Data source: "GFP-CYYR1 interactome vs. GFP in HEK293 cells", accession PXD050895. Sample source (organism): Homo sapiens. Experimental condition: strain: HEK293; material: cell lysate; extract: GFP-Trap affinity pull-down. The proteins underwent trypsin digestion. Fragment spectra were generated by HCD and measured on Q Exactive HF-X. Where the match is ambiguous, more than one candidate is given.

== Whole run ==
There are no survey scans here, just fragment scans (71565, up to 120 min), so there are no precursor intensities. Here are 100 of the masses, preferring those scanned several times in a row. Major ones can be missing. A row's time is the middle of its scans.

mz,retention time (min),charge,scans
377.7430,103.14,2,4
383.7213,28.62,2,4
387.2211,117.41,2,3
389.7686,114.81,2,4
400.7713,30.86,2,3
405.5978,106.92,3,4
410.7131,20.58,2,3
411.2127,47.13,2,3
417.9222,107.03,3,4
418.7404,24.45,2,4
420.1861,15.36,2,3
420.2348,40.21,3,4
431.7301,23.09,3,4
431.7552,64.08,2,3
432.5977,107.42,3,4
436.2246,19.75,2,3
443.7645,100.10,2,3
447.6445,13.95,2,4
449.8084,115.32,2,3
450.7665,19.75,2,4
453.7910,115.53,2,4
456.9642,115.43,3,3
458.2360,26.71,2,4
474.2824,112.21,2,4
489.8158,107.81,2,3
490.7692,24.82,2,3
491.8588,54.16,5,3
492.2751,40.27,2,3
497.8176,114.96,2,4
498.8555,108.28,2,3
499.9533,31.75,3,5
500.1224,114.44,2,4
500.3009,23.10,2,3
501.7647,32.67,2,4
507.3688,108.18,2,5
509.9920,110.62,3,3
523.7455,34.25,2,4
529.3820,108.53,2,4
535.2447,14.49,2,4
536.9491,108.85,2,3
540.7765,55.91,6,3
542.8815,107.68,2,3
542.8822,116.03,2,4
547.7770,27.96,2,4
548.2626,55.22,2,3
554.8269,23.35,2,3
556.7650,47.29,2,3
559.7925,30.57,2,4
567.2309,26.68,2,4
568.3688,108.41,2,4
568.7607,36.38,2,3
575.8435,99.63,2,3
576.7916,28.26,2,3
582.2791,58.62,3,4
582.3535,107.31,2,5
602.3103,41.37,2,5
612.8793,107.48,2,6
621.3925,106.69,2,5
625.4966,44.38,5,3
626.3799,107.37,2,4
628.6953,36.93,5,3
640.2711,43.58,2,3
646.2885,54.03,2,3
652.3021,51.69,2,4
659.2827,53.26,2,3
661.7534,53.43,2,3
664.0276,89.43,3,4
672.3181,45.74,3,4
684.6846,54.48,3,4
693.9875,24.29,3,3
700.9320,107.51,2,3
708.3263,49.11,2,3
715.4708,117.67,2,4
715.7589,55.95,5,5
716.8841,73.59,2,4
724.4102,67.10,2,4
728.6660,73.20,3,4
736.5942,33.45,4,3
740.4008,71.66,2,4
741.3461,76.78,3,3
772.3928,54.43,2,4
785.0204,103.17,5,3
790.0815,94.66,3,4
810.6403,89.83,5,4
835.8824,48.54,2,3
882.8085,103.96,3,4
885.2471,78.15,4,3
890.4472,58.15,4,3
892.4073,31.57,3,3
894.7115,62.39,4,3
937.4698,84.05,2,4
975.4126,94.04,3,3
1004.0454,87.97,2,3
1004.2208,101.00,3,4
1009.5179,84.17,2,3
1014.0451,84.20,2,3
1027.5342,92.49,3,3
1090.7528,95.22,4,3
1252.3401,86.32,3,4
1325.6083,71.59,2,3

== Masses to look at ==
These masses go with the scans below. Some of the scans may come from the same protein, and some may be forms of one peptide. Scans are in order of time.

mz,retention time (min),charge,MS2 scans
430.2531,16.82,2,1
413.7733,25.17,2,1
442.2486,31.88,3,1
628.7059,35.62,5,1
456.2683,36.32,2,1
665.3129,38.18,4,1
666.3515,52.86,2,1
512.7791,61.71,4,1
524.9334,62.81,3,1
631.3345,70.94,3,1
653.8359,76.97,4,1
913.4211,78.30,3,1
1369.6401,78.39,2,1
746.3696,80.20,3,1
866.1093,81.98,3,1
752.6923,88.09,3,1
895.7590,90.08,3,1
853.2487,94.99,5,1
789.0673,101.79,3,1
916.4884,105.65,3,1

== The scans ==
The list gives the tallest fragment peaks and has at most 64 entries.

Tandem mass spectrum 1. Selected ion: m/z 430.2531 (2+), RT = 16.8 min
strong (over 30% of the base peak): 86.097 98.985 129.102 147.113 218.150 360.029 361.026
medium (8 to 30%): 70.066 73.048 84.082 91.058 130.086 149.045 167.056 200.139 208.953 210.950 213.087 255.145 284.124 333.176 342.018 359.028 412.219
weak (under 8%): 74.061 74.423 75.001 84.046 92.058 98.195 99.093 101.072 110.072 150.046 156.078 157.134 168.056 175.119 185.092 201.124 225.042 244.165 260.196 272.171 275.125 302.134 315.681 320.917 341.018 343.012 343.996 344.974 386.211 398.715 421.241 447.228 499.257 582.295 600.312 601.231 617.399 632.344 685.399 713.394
Top candidate: unknown

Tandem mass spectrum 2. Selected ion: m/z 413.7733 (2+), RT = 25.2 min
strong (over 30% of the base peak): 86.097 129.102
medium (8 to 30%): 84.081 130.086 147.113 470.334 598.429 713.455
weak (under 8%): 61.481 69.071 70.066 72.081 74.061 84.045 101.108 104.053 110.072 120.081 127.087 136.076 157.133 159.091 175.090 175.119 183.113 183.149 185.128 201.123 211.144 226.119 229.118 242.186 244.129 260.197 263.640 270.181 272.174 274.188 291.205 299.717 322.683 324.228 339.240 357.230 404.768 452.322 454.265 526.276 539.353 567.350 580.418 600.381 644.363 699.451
Top candidate: IDKPILK
P(correct): 85%
Alternatives: something else (confidence 15%)
Source protein: Large ribosomal subunit protein uL2 (RPL8, P62917) (or a close relative)
Fragment ions: y1 147.11; y2 260.20; y4 470.33; y5 598.43; y5 2+ 299.72; y6 713.46; y6 2+ 357.23; b2 229.12; b4 454.27; b5 567.35; y1-H2O 129.10; y1-NH3 130.09; y2-H2O 242.19; y4-H2O 452.32; y5-NH3 2+ 291.21; a2 201.12; a5 539.35; prec-H2O 2+ 404.77; int(PI-CO) 183.15; int(PI) 211.14; int(DK) 244.13; int(PIL) 324.23; int(KPI) 339.24; imm P 70.07; imm K-NH3 84.08; imm L/I 86.10; imm K 101.11

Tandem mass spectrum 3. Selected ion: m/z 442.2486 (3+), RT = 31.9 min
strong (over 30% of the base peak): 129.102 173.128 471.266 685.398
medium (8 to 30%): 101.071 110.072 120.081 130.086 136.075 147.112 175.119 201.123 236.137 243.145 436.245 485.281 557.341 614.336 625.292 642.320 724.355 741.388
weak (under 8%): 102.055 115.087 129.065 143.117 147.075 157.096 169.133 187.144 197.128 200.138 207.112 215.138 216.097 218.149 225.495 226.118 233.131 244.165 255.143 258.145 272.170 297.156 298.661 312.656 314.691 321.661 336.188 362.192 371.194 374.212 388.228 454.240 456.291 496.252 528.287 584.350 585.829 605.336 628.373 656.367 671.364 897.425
Top candidate: QERVEVLPQAR
P(correct): 99%
Source protein: Cdc42 effector protein 1 (CDC42EP1, Q00587)
Fragment ions: y1 175.12; y3 374.21; y4 471.27; y4 2+ 236.14; y5 584.35; b5 642.32; b5 2+ 321.66; b6 741.39; b6 2+ 371.19; y4-NH3 454.24; b4-NH3 496.25; b5-NH3 625.29; b5-H2O 2+ 312.66; b6-NH3 724.36; b6-H2O 2+ 362.19; a1 101.07; prec-H2O 3+ 436.25; int(PQA) 297.16; imm E 102.06

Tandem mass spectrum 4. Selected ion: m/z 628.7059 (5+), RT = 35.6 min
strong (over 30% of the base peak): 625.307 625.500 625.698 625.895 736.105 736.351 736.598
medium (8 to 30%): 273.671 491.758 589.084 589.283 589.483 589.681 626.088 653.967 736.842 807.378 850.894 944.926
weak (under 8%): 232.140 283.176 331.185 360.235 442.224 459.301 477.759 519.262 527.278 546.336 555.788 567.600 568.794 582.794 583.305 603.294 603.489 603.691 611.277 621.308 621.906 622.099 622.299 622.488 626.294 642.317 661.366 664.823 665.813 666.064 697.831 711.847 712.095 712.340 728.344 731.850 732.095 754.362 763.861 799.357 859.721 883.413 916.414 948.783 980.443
Top candidate: QAPGKGLEWVSYISSSSSYTN(deam)YADSVKGR with an M+1 precursor
P(correct): 40%
Alternatives: Q(deam)APGKGLEWVSYISSSSSYTNYADSVKGR with an M+1 precursor (confidence 10%); QAPGKGLEWVSYISSSSSYTNYADSVKGR with an M+2 precursor (confidence 5%); something else (confidence 45%)
Deamidation and a 13C precursor both add about 1 Da.
Source protein: Immunoglobulin heavy variable 3-11 (IGHV3-11, P01762), if the peptide is right
Fragment ions under the best match: y2 232.14; y3 360.24; y4 459.30; y5 546.34; y5 2+ 273.67; y6 661.37; y6 2+ 331.19; b11-NH3 2+ 568.79

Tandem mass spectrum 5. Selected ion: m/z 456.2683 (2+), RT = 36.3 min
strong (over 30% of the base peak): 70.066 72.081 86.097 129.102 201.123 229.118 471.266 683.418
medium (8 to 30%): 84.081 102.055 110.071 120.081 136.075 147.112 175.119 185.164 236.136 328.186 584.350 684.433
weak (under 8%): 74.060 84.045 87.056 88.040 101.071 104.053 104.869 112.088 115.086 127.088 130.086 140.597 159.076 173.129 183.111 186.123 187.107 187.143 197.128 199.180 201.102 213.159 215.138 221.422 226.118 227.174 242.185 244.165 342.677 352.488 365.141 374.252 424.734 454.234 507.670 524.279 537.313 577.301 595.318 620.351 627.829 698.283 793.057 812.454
Against scan 3, this peptide measures about 413.20 Da lighter. The peaks in common include that scan's y1, y4, y4 2+ and y5. Shifted by that mass: that scan's b5 to 229.12 (b2 here), b6 to 328.19 (b3 here).
Top candidate: VEVLPQAR
P(correct): 99%
Source protein: Cdc42 effector protein 1 (CDC42EP1, Q00587)
Fragment ions: y1 175.12; y4 471.27; y4 2+ 236.14; y5 584.35; y6 683.42; y7 812.45; b2 229.12; b3 328.19; a2 201.12; int(VL-CO) 185.16; int(VL) 213.16; int(PQ) 226.12; imm P 70.07; imm V 72.08; imm E-H2O 84.05; imm L/I 86.10; imm Q 101.07; imm E 102.06; imm R-NH3 112.09

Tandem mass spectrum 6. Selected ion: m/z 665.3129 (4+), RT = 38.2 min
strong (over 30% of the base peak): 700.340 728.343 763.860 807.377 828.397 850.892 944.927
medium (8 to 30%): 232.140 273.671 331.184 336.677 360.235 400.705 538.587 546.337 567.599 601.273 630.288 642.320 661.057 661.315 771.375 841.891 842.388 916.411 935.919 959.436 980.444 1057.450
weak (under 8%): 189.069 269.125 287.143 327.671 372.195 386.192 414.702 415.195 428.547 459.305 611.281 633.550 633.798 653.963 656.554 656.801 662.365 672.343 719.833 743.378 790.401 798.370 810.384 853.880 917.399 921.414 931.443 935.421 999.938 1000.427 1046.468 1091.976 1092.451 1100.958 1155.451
Top candidate: GLEWVSYISSSSSYTN(deam)YADSVKGR with an M+1 precursor
P(correct): 65%
Alternatives: something else (confidence 35%)
Source protein: Immunoglobulin heavy variable 3-11 (IGHV3-11, P01762), if the peptide is right
Fragment ions: y2 232.14; y3 360.24; y4 459.31; y5 546.34; y5 2+ 273.67; y6 2+ 331.18

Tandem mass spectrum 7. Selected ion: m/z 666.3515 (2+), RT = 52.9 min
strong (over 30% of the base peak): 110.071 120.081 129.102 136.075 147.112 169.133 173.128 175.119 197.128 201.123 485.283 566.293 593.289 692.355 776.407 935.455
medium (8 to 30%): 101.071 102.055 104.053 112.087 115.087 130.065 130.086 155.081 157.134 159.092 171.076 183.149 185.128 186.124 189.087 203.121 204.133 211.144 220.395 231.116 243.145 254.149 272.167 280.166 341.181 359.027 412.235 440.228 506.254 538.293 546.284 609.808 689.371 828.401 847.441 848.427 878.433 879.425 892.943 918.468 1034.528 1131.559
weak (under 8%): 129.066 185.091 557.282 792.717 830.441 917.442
Top candidate: LSPVGWVSSSQGK
P(correct): 99%
Source protein: Cdc42 effector protein 1 (CDC42EP1, Q00587)
Fragment ions: y1 147.11; y2 204.13; y5 506.25; y6 593.29; y7 692.36; y8 878.43; y9 935.46; y10 1034.53; y11 2+ 566.29; y12 2+ 609.81; b2 201.12; y1-H2O 129.10; y1-NH3 130.09; y2-H2O 186.12; y9-H2O 917.44; y11-H2O 2+ 557.28; b3-H2O 280.17; a2 173.13; int(PVG) 254.15; int(SPVG) 341.18; int(PVGW) 440.23; imm Q 101.07; imm W 159.09

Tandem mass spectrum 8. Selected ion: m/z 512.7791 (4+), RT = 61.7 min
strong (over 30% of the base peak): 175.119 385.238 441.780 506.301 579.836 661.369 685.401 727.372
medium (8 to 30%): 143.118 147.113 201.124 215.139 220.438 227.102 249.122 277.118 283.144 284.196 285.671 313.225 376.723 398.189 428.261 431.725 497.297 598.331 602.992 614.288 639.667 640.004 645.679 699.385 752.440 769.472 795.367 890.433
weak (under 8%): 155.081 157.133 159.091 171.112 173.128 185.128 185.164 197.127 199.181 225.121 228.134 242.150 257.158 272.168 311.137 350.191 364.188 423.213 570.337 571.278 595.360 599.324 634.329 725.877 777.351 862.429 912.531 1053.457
Top candidate: LQREAEYFELPELVRR
P(correct): 99%
Source protein: BTB/POZ domain-containing protein KCTD12 (KCTD12, Q96CX2)
Fragment ions: y1 175.12; y6 769.47; y6 2+ 385.24; y6 3+ 257.16; y7 2+ 441.78; y8 2+ 506.30; y9 2+ 579.84; y10 2+ 661.37; y11 2+ 725.88; y14 3+ 602.99; y15 3+ 645.68; b2 242.15; b5 598.33; b6 727.37; b6 2+ 364.19; b7 890.43; y6-NH3 752.44; y6-NH3 2+ 376.72; y8-H2O 2+ 497.30; b2-NH3 225.12; a5 570.34; int(PE) 227.10; int(FE-CO) 249.12; int(FE) 277.12; int(YF-CO) 283.14; int(YF) 311.14; int(PELVR) 595.36

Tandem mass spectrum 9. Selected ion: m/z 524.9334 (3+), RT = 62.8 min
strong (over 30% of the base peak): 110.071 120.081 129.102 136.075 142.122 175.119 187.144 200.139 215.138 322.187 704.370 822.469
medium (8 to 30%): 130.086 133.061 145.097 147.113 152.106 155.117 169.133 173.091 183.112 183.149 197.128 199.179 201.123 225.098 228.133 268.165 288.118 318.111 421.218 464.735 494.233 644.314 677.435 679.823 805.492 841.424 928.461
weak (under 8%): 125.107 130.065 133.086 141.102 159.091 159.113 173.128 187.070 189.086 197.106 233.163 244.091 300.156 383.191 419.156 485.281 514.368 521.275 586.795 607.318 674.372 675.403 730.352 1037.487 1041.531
Top candidate: LTADMISHPLGDFR
P(correct): 99%
Source protein: Cdc42 effector protein 1 (CDC42EP1, Q00587)
Fragment ions: y1 175.12; y2 322.19; y4 494.23; y5 607.32; y6 704.37; y7 841.42; y7 2+ 421.22; y8 928.46; y8 2+ 464.74; y9 2+ 521.28; y10 2+ 586.80; y11 2+ 644.31; y12 2+ 679.82; y13 2+ 730.35; b2 215.14; b2-H2O 197.13; b3-H2O 268.17; b4-H2O 383.19; a2 187.14; int(TA-CO) 145.10; int(TA) 173.09; int(IS-CO) 173.13; int(IS-H2O) 183.11; int(AD) 187.07; int(IS) 201.12; int(SH) 225.10; int(TAD) 288.12; int(ADM) 318.11; int(TADM) 419.16; imm H 110.07; imm F 120.08

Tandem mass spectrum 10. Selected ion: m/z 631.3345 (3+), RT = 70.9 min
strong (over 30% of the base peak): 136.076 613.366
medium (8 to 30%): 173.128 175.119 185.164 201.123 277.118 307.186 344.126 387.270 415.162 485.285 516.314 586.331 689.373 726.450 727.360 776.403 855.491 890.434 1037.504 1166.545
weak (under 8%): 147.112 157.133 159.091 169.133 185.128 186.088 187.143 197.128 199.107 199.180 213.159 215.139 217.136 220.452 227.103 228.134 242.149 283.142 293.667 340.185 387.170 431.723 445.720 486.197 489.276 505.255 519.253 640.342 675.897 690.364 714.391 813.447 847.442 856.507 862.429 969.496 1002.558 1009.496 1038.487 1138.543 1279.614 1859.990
Relative to scan 8, the neutral mass is about 156.11 Da lighter. Recurring here: that scan's b2, b7 and y1. Shifted by that mass, divided by the ion's charge: that scan's y6 to 613.37 (y5 here), y6 2+ to 307.19 (y5 2+ here).
Top candidate: LQREAEYFELPELVR
P(correct): 99%
Source protein: BTB/POZ domain-containing protein KCTD12 (KCTD12, Q96CX2)
Fragment ions: y1 175.12; y3 387.27; y4 516.31; y5 613.37; y5 2+ 307.19; y6 726.45; y7 855.49; y8 1002.56; b2 242.15; b7 890.43; b7 2+ 445.72; b8 1037.50; b8 2+ 519.25; b9 1166.55; a9 1138.54; int(LV-CO) 185.16; int(PE-CO) 199.11; int(LV) 213.16; int(PE) 227.10; int(FE) 277.12; int(ELP) 340.19; imm Y 136.08

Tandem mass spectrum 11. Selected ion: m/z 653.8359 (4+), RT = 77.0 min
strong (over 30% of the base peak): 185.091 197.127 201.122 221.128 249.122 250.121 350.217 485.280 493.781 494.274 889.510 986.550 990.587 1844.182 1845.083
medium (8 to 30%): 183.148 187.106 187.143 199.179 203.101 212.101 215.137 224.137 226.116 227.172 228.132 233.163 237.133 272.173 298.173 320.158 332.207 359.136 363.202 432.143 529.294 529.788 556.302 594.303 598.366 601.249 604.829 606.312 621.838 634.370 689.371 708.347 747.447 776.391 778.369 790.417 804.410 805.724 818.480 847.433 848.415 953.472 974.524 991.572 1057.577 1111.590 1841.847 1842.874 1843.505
Top candidate: HVIPM(ox)NPNTDDLFKAVGDGIVLCK
P(correct): 90%
Source protein: Plastin-3 (PLS3, P13797)
Fragment ions: y2 250.12; y3 363.20; y8 804.41; y10 974.52; y16 2+ 847.43; b2 237.13; b3 350.22; b4 2+ 224.14; b5 594.30; b6 708.35; b3-H2O 332.21; b4-H2O 2+ 215.14

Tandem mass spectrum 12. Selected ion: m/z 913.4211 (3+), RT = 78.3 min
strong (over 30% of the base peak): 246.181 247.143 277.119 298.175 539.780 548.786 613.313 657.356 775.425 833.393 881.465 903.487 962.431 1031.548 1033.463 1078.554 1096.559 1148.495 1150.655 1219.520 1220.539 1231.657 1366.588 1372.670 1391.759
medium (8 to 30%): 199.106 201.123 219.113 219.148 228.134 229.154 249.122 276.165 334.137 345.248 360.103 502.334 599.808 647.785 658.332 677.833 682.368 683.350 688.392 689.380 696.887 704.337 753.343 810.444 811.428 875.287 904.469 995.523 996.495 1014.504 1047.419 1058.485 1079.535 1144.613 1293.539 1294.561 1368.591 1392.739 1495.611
Top candidate: TPVPSTVQANTFEFADAEEDDEVKV
P(correct): 90%
Source protein: Cdc42 effector protein 1 (CDC42EP1, Q00587)
Fragment ions: y2 246.18; y3 345.25; y6 704.34; y7 833.39; y8 962.43; y9 1033.46; y10 1148.50; y11 1219.52; y12 1366.59; b2 199.11; b3 298.18; b7 682.37; b8 810.44; b9 881.47; b10 995.52; b11 1096.56; b13 1372.67; y2-NH3 229.15; b11-H2O 1078.55; b11-NH3 1079.54; int(FAD) 334.14; int(EDD) 360.10

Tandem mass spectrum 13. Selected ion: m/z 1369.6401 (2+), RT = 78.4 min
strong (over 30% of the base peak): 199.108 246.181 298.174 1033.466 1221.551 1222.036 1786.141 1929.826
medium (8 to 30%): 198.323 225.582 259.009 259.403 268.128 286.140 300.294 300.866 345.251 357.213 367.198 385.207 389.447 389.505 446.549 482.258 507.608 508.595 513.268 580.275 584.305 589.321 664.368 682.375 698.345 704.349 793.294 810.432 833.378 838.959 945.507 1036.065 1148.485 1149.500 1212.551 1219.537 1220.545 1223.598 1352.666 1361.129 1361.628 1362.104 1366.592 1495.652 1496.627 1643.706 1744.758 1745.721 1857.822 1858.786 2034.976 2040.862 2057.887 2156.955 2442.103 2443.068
The same neutral mass as scan 12, in a different charge state and at about the same time. Shared peaks include scan 12's y2, y3, y6, y7, y9, y10, y11 and y12.
Top candidate: TPVPSTVQANTFEFADAEEDDEVKV
P(correct): 98%
Source protein: Cdc42 effector protein 1 (CDC42EP1, Q00587)
Fragment ions: y2 246.18; y3 345.25; y5 589.32; y6 704.35; y7 833.38; y9 1033.47; y10 1148.49; y11 1219.54; y12 1366.59; y13 1495.65; y16 1857.82; b2 199.11; b3 298.17; b5 482.26; b7 682.38; b8 810.43; y22-NH3 2+ 1212.55; b7-H2O 664.37; prec-NH3 2+ 1361.13; int(PST-H2O) 268.13; int(PST) 286.14; int(EVK) 357.21; int(VPST) 385.21; int(PSTVQ) 513.27; int(PSTVQA) 584.31; y11 iso1 1220.55; prec-NH3 2+ iso1 1361.63

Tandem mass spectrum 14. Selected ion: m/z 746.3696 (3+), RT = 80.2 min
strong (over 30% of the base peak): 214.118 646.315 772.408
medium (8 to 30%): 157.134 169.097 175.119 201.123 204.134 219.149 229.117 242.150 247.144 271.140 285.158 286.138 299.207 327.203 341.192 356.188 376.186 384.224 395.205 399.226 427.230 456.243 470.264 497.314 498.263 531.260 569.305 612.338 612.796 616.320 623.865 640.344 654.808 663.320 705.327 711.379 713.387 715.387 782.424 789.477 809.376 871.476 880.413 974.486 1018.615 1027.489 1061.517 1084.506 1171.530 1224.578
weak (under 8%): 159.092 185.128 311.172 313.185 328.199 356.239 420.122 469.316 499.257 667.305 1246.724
Top candidate: AAAAAAAAAAAAAAASGFAYPGTSER
P(correct): 99%
Source protein: Homeobox protein Hox-D13 (HOXD13, P35453)
Fragment ions: y1 175.12; y6 646.32; y7 809.38; y8 880.41; y9 1027.49; y10 1084.51; y11 1171.53; b3 214.12; b4 285.16; b5 356.19; b6 427.23; b7 498.26; b8 569.31; b9 640.34; b10 711.38; b11 782.42; y5-H2O 531.26; y12-H2O 1224.58; y12-H2O 2+ 612.80; a5 328.20

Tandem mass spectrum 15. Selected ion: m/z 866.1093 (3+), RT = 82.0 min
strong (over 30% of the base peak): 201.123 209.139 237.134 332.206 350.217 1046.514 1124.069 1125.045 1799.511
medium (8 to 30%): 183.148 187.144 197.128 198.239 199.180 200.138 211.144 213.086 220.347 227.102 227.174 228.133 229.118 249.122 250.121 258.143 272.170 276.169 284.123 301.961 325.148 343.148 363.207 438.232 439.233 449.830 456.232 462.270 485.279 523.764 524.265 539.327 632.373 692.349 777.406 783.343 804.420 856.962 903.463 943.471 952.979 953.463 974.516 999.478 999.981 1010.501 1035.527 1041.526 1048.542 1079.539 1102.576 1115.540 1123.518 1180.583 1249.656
Compared with scan 11, the neutral mass is about 16.01 Da lighter. The peaks in common include that scan's b2, b3, y2, y3, y8 and y10. Moved by the same mass: that scan's b6 to 692.35.
Top candidate: HVIPMNPNTDDLFKAVGDGIVLCK
P(correct): 90%
Source protein: Plastin-3 (PLS3, P13797)
Fragment ions: y2 250.12; y3 363.21; y4 462.27; y6 632.37; y8 804.42; y10 974.52; y18 2+ 952.98; y21 2+ 1124.07; y22 2+ 1180.58; b2 237.13; b3 350.22; b6 692.35; b8 903.46; y21-NH3 2+ 1115.54; b3-H2O 332.21; a2 209.14; int(IP-CO) 183.15; int(KA) 200.14; int(DL-CO) 201.12; int(IP) 211.14; int(AVG) 228.13; int(DL) 229.12; int(FK) 276.17

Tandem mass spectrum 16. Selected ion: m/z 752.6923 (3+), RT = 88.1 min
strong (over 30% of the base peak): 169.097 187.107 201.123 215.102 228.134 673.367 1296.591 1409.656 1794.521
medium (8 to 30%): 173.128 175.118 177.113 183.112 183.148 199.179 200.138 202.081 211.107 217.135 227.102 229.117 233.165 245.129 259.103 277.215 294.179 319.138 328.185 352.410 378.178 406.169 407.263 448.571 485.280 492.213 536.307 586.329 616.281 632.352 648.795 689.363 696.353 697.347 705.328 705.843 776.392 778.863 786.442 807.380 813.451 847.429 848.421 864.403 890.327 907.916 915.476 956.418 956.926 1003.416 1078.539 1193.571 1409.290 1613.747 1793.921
Top candidate: VDLNSNGFICDYELHELFK
P(correct): 99%
Source protein: Plastin-3 (PLS3, P13797)
Fragment ions: y2 294.18; y3 407.26; y4 536.31; y5 673.37; y6 786.44; y7 915.48; y8 1078.54; y9 1193.57; y10 1296.59; y10 2+ 648.80; y11 1409.66; y11 2+ 705.33; y12 2+ 778.86; y13 1613.75; y13 2+ 807.38; y14 2+ 864.40; y15 2+ 907.92; b2 215.10; b3 328.19; y16-NH3 2+ 956.42; a2 187.11; int(LN-CO) 200.14; int(DL-CO) 201.12; int(NS) 202.08; int(LN) 228.13; int(DL) 229.12; int(SNG) 259.10; int(NGF) 319.14; int(SNGF) 406.17; y16-NH3 2+ iso1 956.93

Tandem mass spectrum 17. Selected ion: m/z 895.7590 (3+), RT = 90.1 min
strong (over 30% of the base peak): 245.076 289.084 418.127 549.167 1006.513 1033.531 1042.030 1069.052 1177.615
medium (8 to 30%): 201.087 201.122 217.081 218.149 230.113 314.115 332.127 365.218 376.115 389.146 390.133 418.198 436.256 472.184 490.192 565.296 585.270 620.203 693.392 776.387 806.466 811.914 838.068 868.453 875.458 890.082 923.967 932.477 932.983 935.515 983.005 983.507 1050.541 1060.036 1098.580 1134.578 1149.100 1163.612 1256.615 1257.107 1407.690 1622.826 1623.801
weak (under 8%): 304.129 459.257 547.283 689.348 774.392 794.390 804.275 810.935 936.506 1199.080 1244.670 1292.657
Top candidate: (ac)-MDEMATTQISKDELDELKEAFAK
P(correct): 99%
Source protein: Plastin-3 (PLS3, P13797)
Fragment ions: y2 218.15; y3 365.22; y4 436.26; y5 565.30; y6 693.39; y7 806.47; y8 935.52; y9 1050.54; y10 1163.61; y11 1292.66; y12 1407.69; y14 1622.83; y14 2+ 811.91; y15 2+ 868.45; y16 2+ 932.48; y17 2+ 983.01; y18 2+ 1033.53; y19 2+ 1069.05; y20 2+ 1134.58; y21 2+ 1199.08; y22 2+ 1256.62; y22 3+ 838.07; b2 289.08; b3 418.13; b4 549.17; b5 620.20; y2-NH3 201.12; y5-H2O 547.28; y8-H2O 2+ 459.26; y16-NH3 2+ 923.97; y19-H2O 2+ 1060.04; b7-H2O 804.28; a3 390.13; prec-NH3 3+ 890.08; int(EA) 201.09; int(DE-CO) 217.08; int(TQ) 230.11; int(DE) 245.08; int(MAT) 304.13; int(EMA-H2O) 314.12; int(EMA) 332.13; int(DEM) 376.12; y17 2+ iso1 983.51; y22 2+ iso1 1257.11

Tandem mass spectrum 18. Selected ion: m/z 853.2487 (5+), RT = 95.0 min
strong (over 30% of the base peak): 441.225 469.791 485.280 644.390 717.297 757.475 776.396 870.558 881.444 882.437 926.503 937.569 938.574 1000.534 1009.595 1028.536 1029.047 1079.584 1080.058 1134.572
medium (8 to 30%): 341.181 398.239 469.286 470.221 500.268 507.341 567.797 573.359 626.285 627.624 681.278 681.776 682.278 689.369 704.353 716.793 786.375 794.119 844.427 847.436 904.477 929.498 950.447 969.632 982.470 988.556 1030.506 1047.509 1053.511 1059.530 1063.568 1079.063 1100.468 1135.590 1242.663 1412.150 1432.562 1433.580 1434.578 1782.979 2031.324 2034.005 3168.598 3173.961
Top candidate: unidentified

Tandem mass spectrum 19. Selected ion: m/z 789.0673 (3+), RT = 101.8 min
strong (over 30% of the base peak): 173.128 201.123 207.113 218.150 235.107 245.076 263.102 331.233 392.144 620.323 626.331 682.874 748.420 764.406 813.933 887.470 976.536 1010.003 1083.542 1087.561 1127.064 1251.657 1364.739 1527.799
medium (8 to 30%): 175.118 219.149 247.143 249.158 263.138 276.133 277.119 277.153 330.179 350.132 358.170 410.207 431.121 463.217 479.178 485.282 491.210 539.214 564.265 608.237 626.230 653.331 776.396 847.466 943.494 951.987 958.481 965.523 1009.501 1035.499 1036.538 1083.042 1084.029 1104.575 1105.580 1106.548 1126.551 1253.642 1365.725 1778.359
Top candidate: ISFDEFVYIFQEVKSSDIAK
P(correct): 99%
Source protein: Plastin-3 (PLS3, P13797)
Fragment ions: y2 218.15; y3 331.23; y6 620.32; y7 748.42; y9 976.54; y10 1104.58; y11 1251.66; y11 2+ 626.33; y12 1364.74; y12 2+ 682.87; y13 1527.80; y13 2+ 764.41; y14 2+ 813.93; y15 2+ 887.47; y16 2+ 951.99; y17 2+ 1009.50; y18 2+ 1083.04; y19 2+ 1126.55; b2 201.12; b4 463.22; y10-NH3 1087.56; b3-H2O 330.18; a2 173.13; int(SF-CO) 207.11; int(FV-CO) 219.15; int(SF) 235.11; int(DE) 245.08; int(FV) 247.14; int(YI-CO) 249.16; int(FD) 263.10; int(VY) 263.14; int(FQ) 276.13; int(EF) 277.12; int(YI) 277.15; int(SFD) 350.13; int(FDE) 392.14; int(FVY) 410.21; int(SFDE) 479.18; int(DEFV) 491.21; int(FDEF) 539.21; y17 2+ iso1 1010.00; y18 2+ iso1 1083.54; y10 iso1 1105.58

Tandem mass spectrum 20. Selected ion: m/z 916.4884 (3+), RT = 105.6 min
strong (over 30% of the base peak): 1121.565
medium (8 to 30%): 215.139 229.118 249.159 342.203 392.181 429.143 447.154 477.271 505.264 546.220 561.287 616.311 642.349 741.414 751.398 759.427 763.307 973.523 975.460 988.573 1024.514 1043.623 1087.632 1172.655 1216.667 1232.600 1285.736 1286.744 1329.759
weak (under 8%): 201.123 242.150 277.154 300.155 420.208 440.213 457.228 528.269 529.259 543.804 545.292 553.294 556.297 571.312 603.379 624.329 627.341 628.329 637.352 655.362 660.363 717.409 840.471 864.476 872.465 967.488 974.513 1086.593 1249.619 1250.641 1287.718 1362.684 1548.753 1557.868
Top candidate: TISSSLAVVDLIDAIQPGCINYDLVK
P(correct): 99%
Source protein: Plastin-3 (PLS3, P13797)
Fragment ions: y5 637.35; y6 751.40; y7 864.48; y8 967.49; y9 1024.51; y10 1121.57; y10 2+ 561.29; y11 1249.62; y12 1362.68; y14 1548.75; b2 215.14; b7 660.36; b8 759.43; b10 973.52; b11 1086.59; y11-NH3 1232.60; y11-H2O 2+ 616.31; b6-H2O 571.31; b7-H2O 642.35; b8-H2O 741.41; b9-H2O 840.47; int(IS) 201.12; int(DL) 229.12; int(IQ) 242.15; int(IDA) 300.16; int(DLI) 342.20; int(YDL) 392.18; int(DLID) 457.23

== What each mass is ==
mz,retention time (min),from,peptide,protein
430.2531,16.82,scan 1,not assigned,-
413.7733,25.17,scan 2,IDKPILK,RPL8 (or a close relative)
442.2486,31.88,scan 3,QERVEVLPQAR,CDC42EP1
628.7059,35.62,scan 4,QAPGKGLEWVSYISSSSSYTN(deam)YADSVKGR with an M+1 precursor (only a guess),"IGHV3-11, if the peptide is right"
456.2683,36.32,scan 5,VEVLPQAR,CDC42EP1
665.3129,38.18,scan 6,GLEWVSYISSSSSYTN(deam)YADSVKGR with an M+1 precursor (uncertain),"IGHV3-11, if the peptide is right"
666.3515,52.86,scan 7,LSPVGWVSSSQGK,CDC42EP1
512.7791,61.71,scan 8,LQREAEYFELPELVRR,KCTD12
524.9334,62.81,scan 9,LTADMISHPLGDFR,CDC42EP1
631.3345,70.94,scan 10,LQREAEYFELPELVR,KCTD12
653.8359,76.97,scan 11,HVIPM(ox)NPNTDDLFKAVGDGIVLCK,PLS3
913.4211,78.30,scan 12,TPVPSTVQANTFEFADAEEDDEVKV,CDC42EP1
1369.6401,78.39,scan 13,TPVPSTVQANTFEFADAEEDDEVKV,CDC42EP1
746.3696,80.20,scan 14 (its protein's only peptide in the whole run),AAAAAAAAAAAAAAASGFAYPGTSER,HOXD13 (rests on one peptide)
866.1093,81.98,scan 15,HVIPMNPNTDDLFKAVGDGIVLCK,PLS3
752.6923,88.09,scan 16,VDLNSNGFICDYELHELFK,PLS3
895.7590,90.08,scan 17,(ac)-MDEMATTQISKDELDELKEAFAK,PLS3
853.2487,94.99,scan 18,not assigned,-
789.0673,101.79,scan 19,ISFDEFVYIFQEVKSSDIAK,PLS3
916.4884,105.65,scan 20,TISSSLAVVDLIDAIQPGCINYDLVK,PLS3

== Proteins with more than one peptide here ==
- Scans 3, 5, 7, 9, 12 and 13: 5 peptides of Cdc42 effector protein 1 (CDC42EP1, Q00587). These scans cover residues 18-30, 33-46, 338-348 and 367-391 of its 391 residues.
- Scans 8 and 10: 2 peptides of BTB/POZ domain-containing protein KCTD12 (KCTD12, Q96CX2). These scans cover residues 113-128 of its 325 residues.
- Scans 11, 15, 16, 17, 19 and 20: 5 peptides of Plastin-3 (PLS3, P13797). These scans cover residues 1-42, 72-91, 145-168 and 548-573 of its 630 residues.